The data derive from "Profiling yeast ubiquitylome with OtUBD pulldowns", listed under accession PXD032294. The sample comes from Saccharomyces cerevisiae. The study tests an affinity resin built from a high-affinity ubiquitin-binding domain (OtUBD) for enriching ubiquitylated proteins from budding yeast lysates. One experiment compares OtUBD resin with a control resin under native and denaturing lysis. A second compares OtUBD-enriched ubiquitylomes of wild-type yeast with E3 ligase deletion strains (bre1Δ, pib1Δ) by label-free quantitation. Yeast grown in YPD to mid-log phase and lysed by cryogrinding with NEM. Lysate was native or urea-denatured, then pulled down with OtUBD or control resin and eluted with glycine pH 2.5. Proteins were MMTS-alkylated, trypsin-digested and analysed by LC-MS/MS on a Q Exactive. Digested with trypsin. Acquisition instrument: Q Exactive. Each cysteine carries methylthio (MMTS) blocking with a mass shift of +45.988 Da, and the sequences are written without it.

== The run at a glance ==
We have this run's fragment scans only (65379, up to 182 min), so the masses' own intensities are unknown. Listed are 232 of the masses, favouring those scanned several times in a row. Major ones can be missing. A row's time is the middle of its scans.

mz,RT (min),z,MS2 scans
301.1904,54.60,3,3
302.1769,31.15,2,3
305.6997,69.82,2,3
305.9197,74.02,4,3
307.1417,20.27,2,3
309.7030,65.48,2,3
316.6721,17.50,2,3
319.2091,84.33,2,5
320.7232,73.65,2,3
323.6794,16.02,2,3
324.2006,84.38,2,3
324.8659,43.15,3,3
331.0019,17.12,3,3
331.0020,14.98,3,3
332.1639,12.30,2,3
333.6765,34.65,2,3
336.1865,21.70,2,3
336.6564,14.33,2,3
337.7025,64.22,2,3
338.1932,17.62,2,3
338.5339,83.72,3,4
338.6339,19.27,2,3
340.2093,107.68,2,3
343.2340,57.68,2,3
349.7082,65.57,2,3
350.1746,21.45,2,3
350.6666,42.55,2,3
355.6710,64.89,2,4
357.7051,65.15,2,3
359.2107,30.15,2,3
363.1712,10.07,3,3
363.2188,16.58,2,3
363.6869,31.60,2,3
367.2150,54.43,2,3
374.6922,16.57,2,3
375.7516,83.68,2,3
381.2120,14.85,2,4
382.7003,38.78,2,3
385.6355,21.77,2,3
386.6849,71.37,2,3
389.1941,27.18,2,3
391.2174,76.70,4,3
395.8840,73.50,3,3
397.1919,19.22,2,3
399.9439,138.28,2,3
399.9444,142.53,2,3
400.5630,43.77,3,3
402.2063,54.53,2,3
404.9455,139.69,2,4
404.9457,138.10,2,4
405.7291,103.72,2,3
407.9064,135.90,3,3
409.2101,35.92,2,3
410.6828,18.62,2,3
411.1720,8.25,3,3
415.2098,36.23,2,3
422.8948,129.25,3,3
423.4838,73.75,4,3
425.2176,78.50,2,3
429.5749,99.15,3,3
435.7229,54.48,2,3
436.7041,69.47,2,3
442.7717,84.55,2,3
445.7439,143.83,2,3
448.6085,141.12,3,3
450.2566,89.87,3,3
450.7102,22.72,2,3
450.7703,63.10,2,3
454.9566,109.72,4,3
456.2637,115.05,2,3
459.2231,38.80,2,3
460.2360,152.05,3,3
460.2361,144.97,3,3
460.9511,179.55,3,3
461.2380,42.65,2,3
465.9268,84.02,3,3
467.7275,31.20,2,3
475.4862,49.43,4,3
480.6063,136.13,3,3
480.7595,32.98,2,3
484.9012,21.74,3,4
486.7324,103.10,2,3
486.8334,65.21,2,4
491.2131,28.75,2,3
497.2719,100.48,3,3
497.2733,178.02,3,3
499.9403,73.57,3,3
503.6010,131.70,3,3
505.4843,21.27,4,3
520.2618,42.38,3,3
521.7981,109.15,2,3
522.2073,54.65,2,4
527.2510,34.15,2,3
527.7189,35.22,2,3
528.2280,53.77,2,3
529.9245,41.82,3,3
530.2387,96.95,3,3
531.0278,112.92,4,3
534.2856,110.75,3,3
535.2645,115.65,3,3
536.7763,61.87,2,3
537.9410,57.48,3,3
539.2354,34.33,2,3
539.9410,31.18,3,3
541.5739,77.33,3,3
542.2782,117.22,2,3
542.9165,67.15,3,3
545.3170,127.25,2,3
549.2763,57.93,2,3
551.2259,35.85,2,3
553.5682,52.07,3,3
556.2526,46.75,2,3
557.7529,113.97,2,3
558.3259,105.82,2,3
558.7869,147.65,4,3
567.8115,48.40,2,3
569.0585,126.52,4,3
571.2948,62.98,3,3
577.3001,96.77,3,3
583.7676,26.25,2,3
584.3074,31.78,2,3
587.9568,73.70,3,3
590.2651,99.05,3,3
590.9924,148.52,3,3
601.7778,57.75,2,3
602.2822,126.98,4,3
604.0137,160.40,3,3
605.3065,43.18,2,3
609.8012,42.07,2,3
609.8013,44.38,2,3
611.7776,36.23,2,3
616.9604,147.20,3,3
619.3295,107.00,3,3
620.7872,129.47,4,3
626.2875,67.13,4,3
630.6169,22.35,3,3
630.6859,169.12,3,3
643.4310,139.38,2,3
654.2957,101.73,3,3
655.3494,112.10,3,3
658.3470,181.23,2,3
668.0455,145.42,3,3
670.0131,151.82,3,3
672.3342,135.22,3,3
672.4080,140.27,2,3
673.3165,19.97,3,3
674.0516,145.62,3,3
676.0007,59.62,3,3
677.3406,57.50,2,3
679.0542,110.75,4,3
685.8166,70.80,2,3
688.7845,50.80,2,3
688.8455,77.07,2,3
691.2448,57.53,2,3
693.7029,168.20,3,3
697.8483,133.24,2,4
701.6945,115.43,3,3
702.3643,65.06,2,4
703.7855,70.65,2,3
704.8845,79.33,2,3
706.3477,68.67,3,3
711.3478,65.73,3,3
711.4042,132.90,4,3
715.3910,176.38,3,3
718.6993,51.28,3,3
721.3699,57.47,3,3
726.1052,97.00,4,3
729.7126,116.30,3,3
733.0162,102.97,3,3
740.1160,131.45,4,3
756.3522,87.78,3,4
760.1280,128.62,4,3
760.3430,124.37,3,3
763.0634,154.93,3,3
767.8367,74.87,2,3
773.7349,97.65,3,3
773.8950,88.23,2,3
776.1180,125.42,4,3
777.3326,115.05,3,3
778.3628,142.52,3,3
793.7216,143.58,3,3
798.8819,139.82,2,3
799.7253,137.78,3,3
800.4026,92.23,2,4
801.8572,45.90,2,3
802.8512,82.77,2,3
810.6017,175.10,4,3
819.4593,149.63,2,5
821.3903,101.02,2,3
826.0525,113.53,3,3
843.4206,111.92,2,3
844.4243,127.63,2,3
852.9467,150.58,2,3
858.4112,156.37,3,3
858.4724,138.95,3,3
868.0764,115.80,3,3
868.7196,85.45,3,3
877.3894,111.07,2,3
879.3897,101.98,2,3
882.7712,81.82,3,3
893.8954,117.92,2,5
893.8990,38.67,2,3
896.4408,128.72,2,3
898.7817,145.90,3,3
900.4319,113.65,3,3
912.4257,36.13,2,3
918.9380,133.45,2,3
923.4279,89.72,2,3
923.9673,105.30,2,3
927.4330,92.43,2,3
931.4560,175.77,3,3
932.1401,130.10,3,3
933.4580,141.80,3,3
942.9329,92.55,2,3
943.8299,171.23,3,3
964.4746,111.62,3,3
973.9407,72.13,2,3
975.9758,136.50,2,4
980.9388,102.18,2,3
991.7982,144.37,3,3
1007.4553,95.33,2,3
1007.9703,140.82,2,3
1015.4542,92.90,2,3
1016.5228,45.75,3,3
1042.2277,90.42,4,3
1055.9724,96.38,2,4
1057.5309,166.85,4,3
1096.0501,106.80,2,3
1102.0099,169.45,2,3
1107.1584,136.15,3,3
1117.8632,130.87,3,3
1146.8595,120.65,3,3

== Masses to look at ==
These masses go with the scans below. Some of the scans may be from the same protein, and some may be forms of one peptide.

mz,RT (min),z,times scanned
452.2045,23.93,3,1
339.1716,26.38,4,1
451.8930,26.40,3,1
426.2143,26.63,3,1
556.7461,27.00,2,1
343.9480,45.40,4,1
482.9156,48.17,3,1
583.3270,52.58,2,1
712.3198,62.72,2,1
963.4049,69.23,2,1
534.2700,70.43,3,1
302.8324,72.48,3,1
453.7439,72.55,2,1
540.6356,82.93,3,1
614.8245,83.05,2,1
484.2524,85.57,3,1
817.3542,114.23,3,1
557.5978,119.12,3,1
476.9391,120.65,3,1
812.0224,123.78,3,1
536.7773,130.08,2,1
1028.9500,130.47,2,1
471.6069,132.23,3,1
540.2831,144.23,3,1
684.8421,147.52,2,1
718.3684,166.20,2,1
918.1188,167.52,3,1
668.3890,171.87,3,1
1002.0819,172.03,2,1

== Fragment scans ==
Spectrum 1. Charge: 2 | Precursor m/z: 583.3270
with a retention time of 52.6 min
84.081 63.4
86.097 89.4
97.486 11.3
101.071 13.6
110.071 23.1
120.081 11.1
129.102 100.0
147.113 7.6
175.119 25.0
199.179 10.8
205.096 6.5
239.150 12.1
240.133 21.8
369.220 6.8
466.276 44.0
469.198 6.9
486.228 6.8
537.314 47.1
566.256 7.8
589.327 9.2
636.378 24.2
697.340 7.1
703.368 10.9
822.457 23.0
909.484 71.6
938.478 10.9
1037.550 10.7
Proposed peptide: KQSWVAPPPR, very high
From: Dihydroxy-acid dehydratase, mitochondrial (ILV3, P39522)
Ions assigned:
K-NH3 immonium	84.081
Q immonium	101.071
y_1	175.119
b_2-H2O	239.150
b_2-NH3	240.133
y_3	369.220
y_4	466.276
y_5	537.314
y_6	636.378
y_7	822.457
y_8	909.484
y_9	1037.550

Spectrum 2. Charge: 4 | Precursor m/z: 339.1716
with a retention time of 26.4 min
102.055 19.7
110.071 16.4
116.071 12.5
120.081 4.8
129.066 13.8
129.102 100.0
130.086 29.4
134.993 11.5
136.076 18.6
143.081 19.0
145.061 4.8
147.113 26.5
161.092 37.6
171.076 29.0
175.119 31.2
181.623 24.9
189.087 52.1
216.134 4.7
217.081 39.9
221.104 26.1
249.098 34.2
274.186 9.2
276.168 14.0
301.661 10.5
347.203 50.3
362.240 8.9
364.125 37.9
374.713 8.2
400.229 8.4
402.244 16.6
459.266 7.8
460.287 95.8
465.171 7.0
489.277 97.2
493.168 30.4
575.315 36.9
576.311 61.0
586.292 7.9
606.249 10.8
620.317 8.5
Proposed peptide: (pyro)-QHDELKEESKK, very high
From: Myosin-2 (MYO2, P19524)
Ions assigned:
E immonium	102.055
H immonium	110.071
y_1-H2O	129.102
y_1-NH3	130.086
y_1	147.113
y_3^2	181.623
a_2	221.104
b_2	249.098
y_5-H2O^2	301.661
y_3	362.240
b_3	364.125
y_6^2	374.713
a_4	465.171
b_4	493.168
b_5	606.249
y_5	620.317

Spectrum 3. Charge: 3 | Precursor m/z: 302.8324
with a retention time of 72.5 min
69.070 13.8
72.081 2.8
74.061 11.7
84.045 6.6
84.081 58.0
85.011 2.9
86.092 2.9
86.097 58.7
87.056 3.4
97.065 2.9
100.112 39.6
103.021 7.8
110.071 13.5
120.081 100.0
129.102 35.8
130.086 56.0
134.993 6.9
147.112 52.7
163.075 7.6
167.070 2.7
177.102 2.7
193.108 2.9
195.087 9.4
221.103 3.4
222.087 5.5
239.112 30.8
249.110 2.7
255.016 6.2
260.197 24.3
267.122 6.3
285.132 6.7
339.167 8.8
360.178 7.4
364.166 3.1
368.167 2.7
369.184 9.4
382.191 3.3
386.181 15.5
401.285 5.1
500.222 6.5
Proposed peptide: THFNFIK, very high
From: Replication factor A protein 1 (RFA1, P22336)
Ions assigned:
y_1^2	74.061
K-NH3 immonium	84.081
L/I immonium	86.097
N immonium	87.056
H immonium	110.071
F immonium	120.081
y_1-H2O	129.102
y_1-NH3	130.086
y_1	147.112
b_2-H2O	221.103
b_2	239.112
y_2	260.197
internal HF	285.132
b_3-H2O	368.167
b_3	386.181
b_4	500.222

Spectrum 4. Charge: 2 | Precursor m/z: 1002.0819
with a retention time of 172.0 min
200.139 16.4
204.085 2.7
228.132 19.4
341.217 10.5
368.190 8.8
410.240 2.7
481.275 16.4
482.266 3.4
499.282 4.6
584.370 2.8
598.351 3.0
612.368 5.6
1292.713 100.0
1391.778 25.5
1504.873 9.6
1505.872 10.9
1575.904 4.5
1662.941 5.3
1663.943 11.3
Proposed peptide: NILSAIVPLYTTLLNTTR, high
From: NAD-capped RNA hydrolase NPY1 (NPY1, P53164)
Ions assigned:
a_2	200.139
b_2	228.132
b_3	341.217
b_4-H2O	410.240
b_5-H2O	481.275
b_5	499.282
a_6	584.370
b_6	612.368
y_11	1292.713
y_12	1391.778
y_13	1504.873
y_13 iso1	1505.872
y_14	1575.904
y_15	1662.941

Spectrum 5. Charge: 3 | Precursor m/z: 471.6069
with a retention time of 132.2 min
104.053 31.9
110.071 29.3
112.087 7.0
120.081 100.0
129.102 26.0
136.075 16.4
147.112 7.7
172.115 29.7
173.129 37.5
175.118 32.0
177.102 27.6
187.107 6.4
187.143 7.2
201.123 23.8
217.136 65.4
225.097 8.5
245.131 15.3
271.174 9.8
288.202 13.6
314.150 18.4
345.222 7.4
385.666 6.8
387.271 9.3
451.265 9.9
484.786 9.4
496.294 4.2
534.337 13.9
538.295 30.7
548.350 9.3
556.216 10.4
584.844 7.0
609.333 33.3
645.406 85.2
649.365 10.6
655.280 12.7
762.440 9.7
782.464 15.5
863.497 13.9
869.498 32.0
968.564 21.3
Proposed peptide: MLSIVSHPFIIR, very high
From: cAMP-dependent protein kinase type 3 (TPK3, P05986)
Ions assigned:
M immonium	104.053
H immonium	110.071
R-NH3 immonium	112.087
F immonium	120.081
internal LS-CO	173.129
y_1	175.118
internal VS	187.107
internal LS	201.123
a_2	217.136
internal SH	225.097
b_2	245.131
y_2-NH3	271.174
y_2	288.202
b_3-H2O	314.150
y_8^2	484.786
y_4	548.350
y_10^2	584.844
y_5	645.406
y_6	782.464
y_7	869.498
y_8	968.564

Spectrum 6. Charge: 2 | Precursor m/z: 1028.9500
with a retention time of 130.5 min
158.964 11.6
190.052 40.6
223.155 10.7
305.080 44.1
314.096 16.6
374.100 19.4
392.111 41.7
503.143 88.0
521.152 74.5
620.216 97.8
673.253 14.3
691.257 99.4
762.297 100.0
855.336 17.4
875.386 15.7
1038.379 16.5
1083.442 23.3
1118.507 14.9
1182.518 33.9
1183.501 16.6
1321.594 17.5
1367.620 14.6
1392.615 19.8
Proposed peptide: no reliable match

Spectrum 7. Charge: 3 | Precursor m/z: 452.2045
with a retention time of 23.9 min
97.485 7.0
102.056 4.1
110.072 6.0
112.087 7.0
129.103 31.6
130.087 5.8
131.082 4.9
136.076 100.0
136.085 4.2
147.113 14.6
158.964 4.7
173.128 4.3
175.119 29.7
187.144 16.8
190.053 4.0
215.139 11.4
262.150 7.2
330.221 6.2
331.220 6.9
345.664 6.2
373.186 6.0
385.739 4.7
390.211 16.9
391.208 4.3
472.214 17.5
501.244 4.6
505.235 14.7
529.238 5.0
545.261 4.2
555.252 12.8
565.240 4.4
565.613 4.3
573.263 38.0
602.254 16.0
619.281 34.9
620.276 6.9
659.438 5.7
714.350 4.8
Proposed peptide: AREDTYNDQSR, very high
From: Replication factor A protein 1 (RFA1, P22336)
Ions assigned:
E immonium	102.056
R-NH3 immonium	112.087
Y immonium	136.076
y_1	175.119
y_2	262.150
y_3-NH3	373.186
y_3	390.211
b_4	472.214
y_4	505.235
b_5-H2O	555.252
b_5	573.263
y_5-NH3	602.254
y_5	619.281

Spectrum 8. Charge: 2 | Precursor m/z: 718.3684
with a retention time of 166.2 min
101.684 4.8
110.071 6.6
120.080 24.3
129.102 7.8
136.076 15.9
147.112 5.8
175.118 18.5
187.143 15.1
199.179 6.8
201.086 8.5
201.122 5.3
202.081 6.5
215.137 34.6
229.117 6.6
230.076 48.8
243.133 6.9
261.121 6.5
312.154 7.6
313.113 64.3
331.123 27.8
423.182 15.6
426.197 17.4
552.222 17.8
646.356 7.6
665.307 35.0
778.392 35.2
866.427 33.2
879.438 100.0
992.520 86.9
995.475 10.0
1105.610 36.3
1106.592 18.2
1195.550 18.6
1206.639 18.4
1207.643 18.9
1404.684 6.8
Proposed peptide: NDTLLTLLECVR, very high
From: DNA repair/transcription protein MET18/MMS19 (MET18, P40469)
Ions assigned:
y_1	175.118
internal TL-CO	187.143
a_2	202.081
internal TL	215.137
b_2	230.076
internal LE	243.133
b_3-H2O	313.113
b_3	331.123
y_3	423.182
b_4-H2O	426.197
y_4	552.222
y_5	665.307
y_6	778.392
y_7	879.438
y_8	992.520
y_9	1105.610

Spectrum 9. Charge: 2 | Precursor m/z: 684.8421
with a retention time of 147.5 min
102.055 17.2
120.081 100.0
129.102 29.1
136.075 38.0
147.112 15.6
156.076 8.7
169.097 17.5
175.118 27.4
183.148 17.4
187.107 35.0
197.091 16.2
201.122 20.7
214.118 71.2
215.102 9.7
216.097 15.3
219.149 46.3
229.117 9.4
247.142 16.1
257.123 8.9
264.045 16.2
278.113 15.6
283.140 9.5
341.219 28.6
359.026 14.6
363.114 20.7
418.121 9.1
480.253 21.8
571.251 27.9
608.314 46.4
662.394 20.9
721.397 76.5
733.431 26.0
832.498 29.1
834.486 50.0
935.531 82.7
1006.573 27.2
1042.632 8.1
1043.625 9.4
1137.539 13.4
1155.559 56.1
Proposed peptide: VNCATLLQAAYR, very high
From: Myosin-2 (MYO2, P19524)
Ions assigned:
Y immonium	136.075
y_1	175.118
b_2-NH3	197.091
b_2	214.118
internal NC	264.045
b_3	363.114
y_4	480.253
y_5	608.314
y_6	721.397
y_7	834.486
y_8	935.531
y_9	1006.573
y_10-H2O	1137.539
y_10	1155.559

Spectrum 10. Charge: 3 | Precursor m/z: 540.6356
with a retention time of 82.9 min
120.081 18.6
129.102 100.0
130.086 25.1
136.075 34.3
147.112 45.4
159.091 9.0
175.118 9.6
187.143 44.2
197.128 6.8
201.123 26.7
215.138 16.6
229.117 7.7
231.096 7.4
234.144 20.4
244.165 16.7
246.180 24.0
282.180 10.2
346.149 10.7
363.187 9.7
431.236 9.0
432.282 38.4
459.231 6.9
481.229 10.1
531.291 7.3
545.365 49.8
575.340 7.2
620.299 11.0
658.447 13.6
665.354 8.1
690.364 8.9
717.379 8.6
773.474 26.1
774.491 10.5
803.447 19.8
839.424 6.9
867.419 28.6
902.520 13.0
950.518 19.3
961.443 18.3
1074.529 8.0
Proposed peptide: KKETTEEDIISVVK selected as M+1, very high
From: Myosin-2 (MYO2, P19524)
Ions assigned:
b_2^2	129.102
y_1-NH3	130.086
y_1	147.112
internal IS	201.123
internal DI	229.117
internal ET	231.096
y_2	246.180
y_4	432.282
b_8^2	481.229
y_5	545.365
y_6	658.447
b_6	717.379
y_7	773.474
y_8	902.520
b_8	961.443
b_9	1074.529

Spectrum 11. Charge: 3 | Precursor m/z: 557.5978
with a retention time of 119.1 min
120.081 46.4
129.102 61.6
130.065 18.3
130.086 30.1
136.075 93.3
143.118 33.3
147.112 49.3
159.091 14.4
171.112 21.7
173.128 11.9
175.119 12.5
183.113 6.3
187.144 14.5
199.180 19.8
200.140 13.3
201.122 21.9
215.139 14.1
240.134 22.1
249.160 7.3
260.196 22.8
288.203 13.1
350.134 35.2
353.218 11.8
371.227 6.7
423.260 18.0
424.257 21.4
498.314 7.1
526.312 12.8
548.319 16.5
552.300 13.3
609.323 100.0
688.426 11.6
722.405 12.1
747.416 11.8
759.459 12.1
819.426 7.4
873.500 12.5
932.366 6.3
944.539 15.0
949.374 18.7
Proposed peptide: EKLAECDNIGEYIK, very high
From: Dihydroxy-acid dehydratase, mitochondrial (ILV3, P39522)
Ions assigned:
y_1-H2O	129.102
y_1-NH3	130.086
Y immonium	136.075
internal IG-CO	143.118
y_1	147.112
internal IG	171.112
b_2-H2O	240.134
y_2	260.196
internal GEY	350.134
b_3-H2O	353.218
b_3	371.227
y_3	423.260
b_4-H2O	424.257
y_4	552.300
y_5	609.323
y_6	722.405
y_7-NH3	819.426
b_8	949.374

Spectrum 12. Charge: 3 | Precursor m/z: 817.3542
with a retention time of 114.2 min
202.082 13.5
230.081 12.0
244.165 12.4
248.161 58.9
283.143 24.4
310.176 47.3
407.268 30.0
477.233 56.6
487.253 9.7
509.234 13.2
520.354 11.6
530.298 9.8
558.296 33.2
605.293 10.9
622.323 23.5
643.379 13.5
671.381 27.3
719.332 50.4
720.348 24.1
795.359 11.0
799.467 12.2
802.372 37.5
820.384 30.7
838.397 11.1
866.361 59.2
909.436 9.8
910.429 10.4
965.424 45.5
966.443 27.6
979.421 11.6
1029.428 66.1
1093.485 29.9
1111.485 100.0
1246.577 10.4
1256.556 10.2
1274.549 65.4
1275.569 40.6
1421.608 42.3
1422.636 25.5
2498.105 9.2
Proposed peptide: EELHLTDASDYFYM(ox)NQGGDTK, very high
From: Myosin-2 (MYO2, P19524)
Ions assigned:
y_2	248.161
y_5	477.233
b_4	509.234
y_6	605.293
b_5	622.323
y_7	719.332
y_8-CH4SO	802.372
b_7-H2O	820.384
b_7	838.397
y_8	866.361
b_8	909.436
y_9	1029.428
b_10-H2O	1093.485
b_10	1111.485
b_11-H2O	1256.556
b_11	1274.549
y_11-CH4SO	1275.569
b_12	1421.608

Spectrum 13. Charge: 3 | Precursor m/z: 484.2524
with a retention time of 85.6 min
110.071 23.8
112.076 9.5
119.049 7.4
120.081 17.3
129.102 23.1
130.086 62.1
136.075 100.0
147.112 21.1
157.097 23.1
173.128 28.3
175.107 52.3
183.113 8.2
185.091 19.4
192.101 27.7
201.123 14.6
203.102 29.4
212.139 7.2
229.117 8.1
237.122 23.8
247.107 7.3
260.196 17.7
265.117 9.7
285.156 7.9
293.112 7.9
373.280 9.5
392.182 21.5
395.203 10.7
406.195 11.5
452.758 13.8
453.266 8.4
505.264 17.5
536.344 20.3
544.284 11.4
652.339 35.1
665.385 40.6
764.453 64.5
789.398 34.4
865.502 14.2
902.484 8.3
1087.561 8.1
Proposed peptide: YTVANLHSLNYR, high
From: Replication factor A protein 1 (RFA1, P22336)
Ions assigned:
H immonium	110.071
Y immonium	136.075
a_2	237.122
b_2-H2O	247.107
b_2	265.117
internal VAN	285.156
y_6^2	395.203
y_9^2	544.284
y_5	652.339
y_6	789.398
y_7	902.484
y_9	1087.561
Probable second peptide in the scan: TTVEYLIK [z=2] - y_1 147.112, b_2 203.102, y_2 260.196, y_3 373.280, y_4 536.344, y_5 665.385, y_6 764.453, y_7 865.502

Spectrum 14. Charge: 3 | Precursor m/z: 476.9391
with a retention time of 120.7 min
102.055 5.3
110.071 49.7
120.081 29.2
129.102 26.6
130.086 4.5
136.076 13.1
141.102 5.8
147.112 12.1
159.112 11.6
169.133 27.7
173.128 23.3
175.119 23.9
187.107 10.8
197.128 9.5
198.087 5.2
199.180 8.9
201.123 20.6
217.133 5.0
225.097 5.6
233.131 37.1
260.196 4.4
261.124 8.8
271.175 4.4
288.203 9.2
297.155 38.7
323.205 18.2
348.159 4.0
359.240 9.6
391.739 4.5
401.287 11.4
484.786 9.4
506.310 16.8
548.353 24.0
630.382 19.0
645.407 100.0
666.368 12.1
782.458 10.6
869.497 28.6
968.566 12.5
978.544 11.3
Relative to scan 5, this peptide measures about 16.00 Da heavier. Recurring here: scan 5's y_1, y_2, y_4, y_5, y_6, y_7, y_8 and y_8^2. Shifted by that mass: scan 5's b_2 to 261.124.
Proposed peptide: M(ox)LSIVSHPFIIR, very high
From: cAMP-dependent protein kinase type 3 (TPK3, P05986)
Ions assigned:
H immonium	110.071
F immonium	120.081
internal VS-CO	159.112
internal LS-CO	173.128
y_1	175.119
internal VS	187.107
b_2-CH4SO	197.128
internal LS	201.123
internal SH	225.097
a_2	233.131
b_2	261.124
y_2-NH3	271.175
y_2	288.203
y_5^2	323.205
b_3	348.159
y_6^2	391.739
y_3	401.287
y_8^2	484.786
y_4	548.353
y_5	645.407
y_6	782.458
y_7	869.497
y_8	968.566

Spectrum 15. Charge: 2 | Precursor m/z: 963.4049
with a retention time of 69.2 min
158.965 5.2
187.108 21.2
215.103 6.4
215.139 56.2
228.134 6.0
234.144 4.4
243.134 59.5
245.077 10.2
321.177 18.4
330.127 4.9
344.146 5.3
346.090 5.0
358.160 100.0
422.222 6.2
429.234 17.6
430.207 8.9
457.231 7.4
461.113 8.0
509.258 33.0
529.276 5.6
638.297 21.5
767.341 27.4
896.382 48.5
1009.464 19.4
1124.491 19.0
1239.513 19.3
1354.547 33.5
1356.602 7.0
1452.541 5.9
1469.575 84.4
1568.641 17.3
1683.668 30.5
Proposed peptide: LEDVDDDDIEEESTSSK, very high
From: Ribosome biogenesis protein MAK21 (MAK21, Q12176)
Ions assigned:
internal DV-CO	187.108
internal DV	215.103
a_2	215.139
y_2	234.144
b_2	243.134
internal ED	245.077
y_3	321.177
internal DVD	330.127
internal EDV	344.146
internal DDD	346.090
b_3	358.160
y_4	422.222
a_4	429.234
b_4	457.231
internal DDDD	461.113
y_5	509.258
y_6	638.297
y_7	767.341
y_8	896.382
y_9	1009.464
y_10	1124.491
y_11	1239.513
y_12	1354.547
y_13-NH3	1452.541
y_13	1469.575
y_14	1568.641
y_15	1683.668

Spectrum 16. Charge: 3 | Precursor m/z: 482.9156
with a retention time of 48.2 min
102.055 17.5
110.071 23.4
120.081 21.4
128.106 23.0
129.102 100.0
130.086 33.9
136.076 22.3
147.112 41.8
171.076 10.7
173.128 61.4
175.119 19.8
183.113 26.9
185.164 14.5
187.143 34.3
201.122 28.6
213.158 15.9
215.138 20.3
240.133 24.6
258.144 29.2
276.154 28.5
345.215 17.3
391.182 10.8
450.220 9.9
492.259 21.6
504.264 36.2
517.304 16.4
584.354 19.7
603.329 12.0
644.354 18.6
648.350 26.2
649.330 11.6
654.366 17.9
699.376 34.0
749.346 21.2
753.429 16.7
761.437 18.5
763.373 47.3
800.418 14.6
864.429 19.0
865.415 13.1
Proposed peptide: IEKTENEVLDEK, high
From: Ribosome biogenesis protein MAK21 (MAK21, Q12176)
Ions assigned:
E immonium	102.055
y_1-H2O	129.102
y_1-NH3	130.086
y_1	147.112
a_2	215.138
y_2-H2O	258.144
y_2	276.154
y_3	391.182
y_4	504.264
y_5	603.329

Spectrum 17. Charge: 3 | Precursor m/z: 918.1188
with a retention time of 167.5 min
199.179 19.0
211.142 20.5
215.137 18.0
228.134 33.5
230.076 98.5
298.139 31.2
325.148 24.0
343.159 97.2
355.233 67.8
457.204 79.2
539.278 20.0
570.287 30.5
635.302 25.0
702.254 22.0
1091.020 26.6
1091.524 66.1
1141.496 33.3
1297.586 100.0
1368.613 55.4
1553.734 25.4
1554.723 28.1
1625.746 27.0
Proposed peptide: NDINLPGSTTIAFQLINHVCENYK selected as M+2, moderate; else NDINLPGSTTIAFQLIN(deam)HVCENYK selected as M+1, very low
A deamidated peptide is hard to tell from a heavier isotope of the unmodified one.
From: NAD-capped RNA hydrolase NPY1 (NPY1, P53164)
Ions assigned, assuming the first:
internal LP	211.142
internal TI	215.137
internal IN	228.134
b_2	230.076
b_3-H2O	325.148
b_3	343.159
internal QLI	355.233
b_4	457.204
b_5	570.287
y_5	702.254
y_19^2	1091.020
y_19^2 iso1	1091.524

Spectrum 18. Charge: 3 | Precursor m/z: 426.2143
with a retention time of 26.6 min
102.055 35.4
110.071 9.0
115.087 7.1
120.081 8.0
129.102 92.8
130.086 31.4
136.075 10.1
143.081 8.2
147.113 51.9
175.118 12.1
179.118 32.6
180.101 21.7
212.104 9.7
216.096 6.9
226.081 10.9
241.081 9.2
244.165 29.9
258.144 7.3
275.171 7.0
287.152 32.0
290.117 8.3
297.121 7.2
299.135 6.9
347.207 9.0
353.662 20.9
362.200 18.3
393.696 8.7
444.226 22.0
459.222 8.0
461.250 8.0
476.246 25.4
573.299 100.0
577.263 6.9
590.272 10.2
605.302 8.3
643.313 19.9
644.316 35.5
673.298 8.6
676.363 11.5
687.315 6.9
Proposed peptide: KFANENPNSQK, very high
From: Replication factor A protein 1 (RFA1, P22336)
Ions assigned:
E immonium	102.055
F immonium	120.081
y_1-H2O	129.102
y_1-NH3	130.086
y_1	147.113
internal NP	212.104
internal SQ	216.096
y_2-NH3	258.144
y_2	275.171
y_5^2	287.152
internal PNS	299.135
b_3	347.207
y_3	362.200
b_4-NH3	444.226
y_4-NH3	459.222
b_4	461.250
y_4	476.246
y_5	573.299
b_6-NH3	687.315

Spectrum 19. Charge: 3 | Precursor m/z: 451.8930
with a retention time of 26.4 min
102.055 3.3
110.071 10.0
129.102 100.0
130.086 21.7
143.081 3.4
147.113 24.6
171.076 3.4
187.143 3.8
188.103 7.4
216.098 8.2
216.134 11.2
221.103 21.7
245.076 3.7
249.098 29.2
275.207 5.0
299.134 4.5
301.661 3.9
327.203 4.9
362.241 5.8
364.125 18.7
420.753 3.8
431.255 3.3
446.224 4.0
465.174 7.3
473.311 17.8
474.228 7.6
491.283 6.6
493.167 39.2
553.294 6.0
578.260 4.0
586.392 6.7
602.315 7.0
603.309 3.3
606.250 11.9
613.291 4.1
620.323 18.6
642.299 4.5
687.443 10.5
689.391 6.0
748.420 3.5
The same neutral mass as scan 2, at another charge and at about the same time. Recurring here: that scan's b_2, b_3, b_4, b_5, y_1, y_3 and y_5.
Proposed peptide: (pyro)-QHDELKEESKK, very high
From: Myosin-2 (MYO2, P19524)
Ions assigned:
E immonium	102.055
H immonium	110.071
y_1-H2O	129.102
y_1-NH3	130.086
y_1	147.113
internal SK	216.134
a_2	221.103
internal DE	245.076
b_2	249.098
y_2	275.207
y_5-H2O^2	301.661
y_3	362.241
b_3	364.125
y_7^2	431.255
a_4	465.174
y_4	491.283
b_4	493.167
y_9^2	553.294
a_5	578.260
y_5-H2O	602.315
b_5	606.250
y_5	620.323
y_6	748.420

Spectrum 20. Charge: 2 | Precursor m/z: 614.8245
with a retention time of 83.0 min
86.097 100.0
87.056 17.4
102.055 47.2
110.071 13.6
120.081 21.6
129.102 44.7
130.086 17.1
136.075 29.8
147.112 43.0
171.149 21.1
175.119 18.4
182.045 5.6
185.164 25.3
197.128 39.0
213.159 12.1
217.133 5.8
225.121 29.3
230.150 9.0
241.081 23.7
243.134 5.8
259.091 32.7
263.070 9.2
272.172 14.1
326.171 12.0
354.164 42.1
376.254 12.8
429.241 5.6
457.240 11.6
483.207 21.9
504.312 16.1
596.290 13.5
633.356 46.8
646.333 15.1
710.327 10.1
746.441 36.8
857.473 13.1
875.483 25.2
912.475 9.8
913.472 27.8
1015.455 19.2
Proposed peptide: (pyro)-QLEELEQTKK, very high
From: Myosin-2 (MYO2, P19524)
Ions assigned:
L/I immonium	86.097
E immonium	102.055
y_1-H2O	129.102
y_1-NH3	130.086
y_1	147.112
a_2	197.128
b_2	225.121
internal TK	230.150
internal EE-H2O	241.081
internal LE	243.134
internal EE	259.091
a_3	326.171
b_3	354.164
y_3	376.254
y_7-H2O^2	429.241
b_4	483.207
y_4	504.312
b_5	596.290
y_5	633.356
y_6	746.441
y_7-H2O	857.473
y_7	875.483

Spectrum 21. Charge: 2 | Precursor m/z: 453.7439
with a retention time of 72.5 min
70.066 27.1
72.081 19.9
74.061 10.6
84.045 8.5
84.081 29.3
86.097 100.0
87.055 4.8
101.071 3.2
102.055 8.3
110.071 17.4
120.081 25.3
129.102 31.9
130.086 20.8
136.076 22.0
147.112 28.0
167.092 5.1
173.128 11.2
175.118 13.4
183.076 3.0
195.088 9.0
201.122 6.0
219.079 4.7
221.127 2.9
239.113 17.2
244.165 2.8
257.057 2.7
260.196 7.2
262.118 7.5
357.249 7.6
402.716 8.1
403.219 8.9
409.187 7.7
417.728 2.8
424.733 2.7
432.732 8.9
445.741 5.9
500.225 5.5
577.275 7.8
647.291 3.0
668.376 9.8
The same neutral mass as scan 3, at another charge and at about the same time. The peaks in common include that scan's b_2, b_4, y_1 and y_2.
Proposed peptide: THFNFIK, very high
From: Replication factor A protein 1 (RFA1, P22336)
Ions assigned:
a_1	74.061
K-NH3 immonium	84.081
L/I immonium	86.097
N immonium	87.055
H immonium	110.071
F immonium	120.081
y_1-H2O	129.102
y_1-NH3	130.086
y_1	147.112
b_2	239.113
y_2	260.196
internal FN	262.118
y_6^2	403.219
internal FNF	409.187
b_4	500.225
b_5	647.291
y_5	668.376

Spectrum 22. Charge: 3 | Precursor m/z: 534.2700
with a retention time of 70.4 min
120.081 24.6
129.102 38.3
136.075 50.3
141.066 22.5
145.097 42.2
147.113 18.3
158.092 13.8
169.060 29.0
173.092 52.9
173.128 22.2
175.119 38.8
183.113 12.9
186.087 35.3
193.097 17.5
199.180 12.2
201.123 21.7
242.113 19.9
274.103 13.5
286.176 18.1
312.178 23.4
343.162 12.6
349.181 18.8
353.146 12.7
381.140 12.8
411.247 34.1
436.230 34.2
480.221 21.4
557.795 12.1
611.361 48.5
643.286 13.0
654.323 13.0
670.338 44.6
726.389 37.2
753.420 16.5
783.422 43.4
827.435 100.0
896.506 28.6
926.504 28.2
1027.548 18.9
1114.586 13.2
Proposed peptide: ANETASTVTDSIVHR, very high
From: DNA repair/transcription protein MET18/MMS19 (MET18, P40469)
Ions assigned:
a_2	158.092
b_2-NH3	169.060
y_1	175.119
b_2	186.087
y_2	312.178
y_3	411.247
y_10^2	557.795
y_5	611.361
y_6	726.389
y_7	827.435
y_8	926.504
y_9	1027.548
y_10	1114.586

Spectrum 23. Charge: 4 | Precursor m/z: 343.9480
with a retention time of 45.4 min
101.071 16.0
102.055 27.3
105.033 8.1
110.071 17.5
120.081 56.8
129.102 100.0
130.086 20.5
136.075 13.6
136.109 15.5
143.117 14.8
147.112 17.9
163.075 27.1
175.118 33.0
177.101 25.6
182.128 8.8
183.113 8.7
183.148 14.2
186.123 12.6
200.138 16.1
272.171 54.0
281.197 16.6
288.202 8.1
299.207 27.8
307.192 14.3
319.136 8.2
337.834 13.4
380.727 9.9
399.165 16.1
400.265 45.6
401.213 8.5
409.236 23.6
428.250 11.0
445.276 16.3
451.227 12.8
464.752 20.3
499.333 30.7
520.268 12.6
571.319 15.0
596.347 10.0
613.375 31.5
Proposed peptide: KAVEQGFNVKPR, very high
From: V-type proton ATPase subunit B (VMA2, P16140)
Ions assigned:
Q immonium	101.071
E immonium	102.055
F immonium	120.081
y_1	175.118
b_2-H2O	182.128
b_2-NH3	183.113
b_2	200.138
y_2	272.171
b_3-H2O	281.197
b_3	299.207
y_5^2	307.192
internal GFN	319.136
y_6^2	380.727
y_3	400.265
y_7^2	409.236
b_4	428.250
y_8-NH3^2	464.752
y_4	499.333
y_5-NH3	596.347
y_5	613.375

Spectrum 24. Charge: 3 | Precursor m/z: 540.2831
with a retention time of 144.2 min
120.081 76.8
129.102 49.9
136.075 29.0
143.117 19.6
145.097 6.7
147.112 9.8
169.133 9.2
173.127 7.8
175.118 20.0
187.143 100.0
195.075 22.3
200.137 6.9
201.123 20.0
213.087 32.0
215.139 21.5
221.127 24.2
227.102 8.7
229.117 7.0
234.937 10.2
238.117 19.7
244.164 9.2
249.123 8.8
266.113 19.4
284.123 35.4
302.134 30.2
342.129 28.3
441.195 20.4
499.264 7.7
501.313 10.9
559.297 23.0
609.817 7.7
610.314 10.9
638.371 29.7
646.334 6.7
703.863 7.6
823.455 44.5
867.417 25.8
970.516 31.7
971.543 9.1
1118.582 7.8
Proposed peptide: (ac)-STAVTFFGQHVLNR, very high
From: NAD-capped RNA hydrolase NPY1 (NPY1, P53164)
Ions assigned:
F immonium	120.081
y_1	175.118
b_2-H2O	213.087
b_3-H2O	284.123
b_3	302.134
y_4	501.313
y_9^2	559.297
y_10^2	609.817
y_10^2 iso1	610.314
y_5	638.371
y_7	823.455
y_8	970.516

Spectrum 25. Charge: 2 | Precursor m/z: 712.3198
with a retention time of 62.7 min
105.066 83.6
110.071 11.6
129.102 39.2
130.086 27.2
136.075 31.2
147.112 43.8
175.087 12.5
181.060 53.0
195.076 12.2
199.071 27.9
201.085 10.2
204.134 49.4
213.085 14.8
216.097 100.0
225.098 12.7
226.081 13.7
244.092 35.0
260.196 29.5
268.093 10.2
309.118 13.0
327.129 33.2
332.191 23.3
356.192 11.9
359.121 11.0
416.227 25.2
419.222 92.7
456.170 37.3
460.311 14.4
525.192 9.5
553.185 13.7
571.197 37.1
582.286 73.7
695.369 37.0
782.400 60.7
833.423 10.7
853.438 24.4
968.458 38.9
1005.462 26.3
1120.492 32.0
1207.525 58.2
Proposed peptide: (pyro)-QTNEDASLYSQGK, very high
From: NAD-capped RNA hydrolase NPY1 (NPY1, P53164)
Ions assigned:
y_1-H2O	129.102
y_1-NH3	130.086
Y immonium	136.075
y_1	147.112
b_2-H2O	195.076
y_2	204.134
b_2	213.085
internal TN	216.097
internal NE-H2O	226.081
internal NE	244.092
b_3-H2O	309.118
b_3	327.129
y_3	332.191
y_4	419.222
b_4	456.170
b_5-H2O	553.185
b_5	571.197
y_5	582.286
y_6	695.369
y_7	782.400
y_8	853.438
y_9	968.458

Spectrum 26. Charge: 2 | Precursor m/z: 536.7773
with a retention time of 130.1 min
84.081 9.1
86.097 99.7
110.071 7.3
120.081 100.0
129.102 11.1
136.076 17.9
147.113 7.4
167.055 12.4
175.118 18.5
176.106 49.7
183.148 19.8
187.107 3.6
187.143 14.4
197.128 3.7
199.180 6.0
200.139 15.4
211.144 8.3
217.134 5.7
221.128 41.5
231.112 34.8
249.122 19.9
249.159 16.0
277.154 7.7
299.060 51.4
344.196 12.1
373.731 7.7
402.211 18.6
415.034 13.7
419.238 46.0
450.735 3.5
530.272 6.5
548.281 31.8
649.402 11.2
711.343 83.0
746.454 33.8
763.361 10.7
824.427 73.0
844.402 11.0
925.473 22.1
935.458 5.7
Proposed peptide: FTLYEPFR, very high
From: Vacuolar protein sorting-associated protein 9 (VPS9, P54787)
Ions assigned:
L/I immonium	86.097
F immonium	120.081
Y immonium	136.076
y_1	175.118
a_2	221.128
b_2-H2O	231.112
b_2	249.122
internal LY-CO	249.159
internal LY	277.154
b_3-H2O	344.196
y_3-NH3	402.211
y_3	419.238
y_4-H2O	530.272
y_4	548.281
y_5	711.343
y_6	824.427
y_7	925.473

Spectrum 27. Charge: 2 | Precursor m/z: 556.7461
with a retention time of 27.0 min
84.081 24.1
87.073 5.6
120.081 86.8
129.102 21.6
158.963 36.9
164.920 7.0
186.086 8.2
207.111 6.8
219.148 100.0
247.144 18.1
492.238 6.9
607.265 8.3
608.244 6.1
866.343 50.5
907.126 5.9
Proposed peptide: FVSGDDGSNSK, high
From: AP-1-like transcription factor YAP1 (YAP1, P19880)
Ions assigned:
K-NH3 immonium	84.081
F immonium	120.081
y_1-H2O	129.102
a_2	219.148
b_2	247.144
y_5	492.238
y_6	607.265
y_9	866.343

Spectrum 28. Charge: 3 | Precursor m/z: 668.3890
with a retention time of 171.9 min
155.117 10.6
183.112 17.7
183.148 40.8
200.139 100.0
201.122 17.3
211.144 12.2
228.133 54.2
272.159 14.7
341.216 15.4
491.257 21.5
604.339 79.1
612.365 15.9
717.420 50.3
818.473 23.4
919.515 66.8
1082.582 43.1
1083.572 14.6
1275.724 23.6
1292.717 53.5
Same neutral mass as scan 4, in a different charge state and at about the same time. Shared peaks include that scan's b_2, b_3, b_6 and y_11.
Proposed peptide: NILSAIVPLYTTLLNTTR, very high
From: NAD-capped RNA hydrolase NPY1 (NPY1, P53164)
Ions assigned:
internal LS-H2O	183.112
internal PL-CO	183.148
a_2	200.139
internal LS	201.122
internal PL	211.144
b_2	228.133
internal LSA	272.159
b_3	341.216
y_4	491.257
y_5	604.339
b_6	612.365
y_6	717.420
y_7	818.473
y_8	919.515
y_9	1082.582
y_11	1292.717

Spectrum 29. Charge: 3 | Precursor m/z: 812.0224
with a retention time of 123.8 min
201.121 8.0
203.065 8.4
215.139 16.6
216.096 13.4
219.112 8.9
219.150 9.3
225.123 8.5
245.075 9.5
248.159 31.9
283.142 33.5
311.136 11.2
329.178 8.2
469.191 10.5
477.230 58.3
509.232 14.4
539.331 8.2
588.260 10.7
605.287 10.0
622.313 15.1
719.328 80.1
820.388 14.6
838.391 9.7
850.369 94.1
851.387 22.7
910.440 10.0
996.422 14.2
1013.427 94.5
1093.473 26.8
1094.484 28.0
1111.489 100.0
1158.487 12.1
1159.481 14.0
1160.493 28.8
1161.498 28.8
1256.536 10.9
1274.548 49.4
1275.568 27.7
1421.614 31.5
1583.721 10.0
Compared with scan 12, the neutral mass is about 16.00 Da lighter. The peaks in common include that scan's b_7, b_10, b_11, b_12, y_2, y_5, y_6 and y_7. Shifted by that mass: scan 12's y_8 to 850.369, y_9 to 1013.427.
Proposed peptide: EELHLTDASDYFYMNQGGDTK, very high
From: Myosin-2 (MYO2, P19524)
Ions assigned:
internal SD	203.065
internal LT	215.139
y_2	248.159
internal YF-CO	283.142
internal YF	311.136
y_5	477.230
b_4	509.232
y_6-NH3	588.260
y_6	605.287
b_5	622.313
y_7	719.328
b_7-H2O	820.388
b_7	838.391
y_8	850.369
y_9	1013.427
b_10-H2O	1093.473
b_10-H2O iso1	1094.484
b_10	1111.489
y_10	1160.493
y_10 iso1	1161.498
b_11-H2O	1256.536
b_11	1274.548
b_12	1421.614

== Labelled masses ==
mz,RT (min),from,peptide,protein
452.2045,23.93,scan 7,AREDTYNDQSR,RFA1
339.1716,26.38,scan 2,(pyro)-QHDELKEESKK,MYO2
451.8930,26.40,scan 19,(pyro)-QHDELKEESKK,MYO2
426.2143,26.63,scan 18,KFANENPNSQK,RFA1
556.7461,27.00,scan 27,FVSGDDGSNSK,YAP1
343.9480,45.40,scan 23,KAVEQGFNVKPR,VMA2
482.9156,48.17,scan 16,IEKTENEVLDEK,MAK21
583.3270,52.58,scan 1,KQSWVAPPPR,ILV3
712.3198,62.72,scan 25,(pyro)-QTNEDASLYSQGK,NPY1
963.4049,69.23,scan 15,LEDVDDDDIEEESTSSK,MAK21
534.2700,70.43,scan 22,ANETASTVTDSIVHR,MET18
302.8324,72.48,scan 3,THFNFIK,RFA1
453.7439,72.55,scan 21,THFNFIK,RFA1
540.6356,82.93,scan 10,KKETTEEDIISVVK selected as M+1,MYO2
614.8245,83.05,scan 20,(pyro)-QLEELEQTKK,MYO2
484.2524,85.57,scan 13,YTVANLHSLNYR,RFA1
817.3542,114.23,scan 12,EELHLTDASDYFYM(ox)NQGGDTK,MYO2
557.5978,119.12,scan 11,EKLAECDNIGEYIK,ILV3
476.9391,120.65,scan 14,M(ox)LSIVSHPFIIR,TPK3
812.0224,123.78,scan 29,EELHLTDASDYFYMNQGGDTK,MYO2
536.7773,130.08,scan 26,FTLYEPFR,VPS9
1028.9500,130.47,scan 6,unlabelled,-
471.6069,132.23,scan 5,MLSIVSHPFIIR,TPK3
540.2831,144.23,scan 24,(ac)-STAVTFFGQHVLNR,NPY1
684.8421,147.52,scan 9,VNCATLLQAAYR,MYO2
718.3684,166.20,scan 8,NDTLLTLLECVR,MET18
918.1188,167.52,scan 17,NDINLPGSTTIAFQLINHVCENYK selected as M+2 (uncertain),NPY1
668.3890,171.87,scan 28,NILSAIVPLYTTLLNTTR,NPY1
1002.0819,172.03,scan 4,NILSAIVPLYTTLLNTTR,NPY1

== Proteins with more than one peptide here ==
- Scans 1 and 11: 2 peptides of Dihydroxy-acid dehydratase, mitochondrial (ILV3, P39522). These scans cover residues 253-266 and 552-561 of its 585 residues.
- Scans 2, 9, 10, 12, 19, 20 and 29: 5 peptides of Myosin-2 (MYO2, P19524). These scans cover residues 284-304, 733-746, 833-844 and 1034-1054 of its 1574 residues.
- Scans 3, 7, 13, 18 and 21: 4 peptides of Replication factor A protein 1 (RFA1, P22336). These scans cover residues 170-180, 298-304, 581-591 and 594-605 of its 621 residues.
- Scans 4, 17, 24, 25 and 28: 4 peptides of NAD-capped RNA hydrolase NPY1 (NPY1, P53164). These scans cover residues 2-15, 66-83, 155-167 and 351-374 of its 384 residues.
- Scans 8 and 22: 2 peptides of DNA repair/transcription protein MET18/MMS19 (MET18, P40469). These scans cover residues 24-38 and 278-289 of its 1032 residues.
- Scans 15 and 16: 2 peptides of Ribosome biogenesis protein MAK21 (MAK21, Q12176). These scans cover residues 115-131 and 541-552 of its 1025 residues.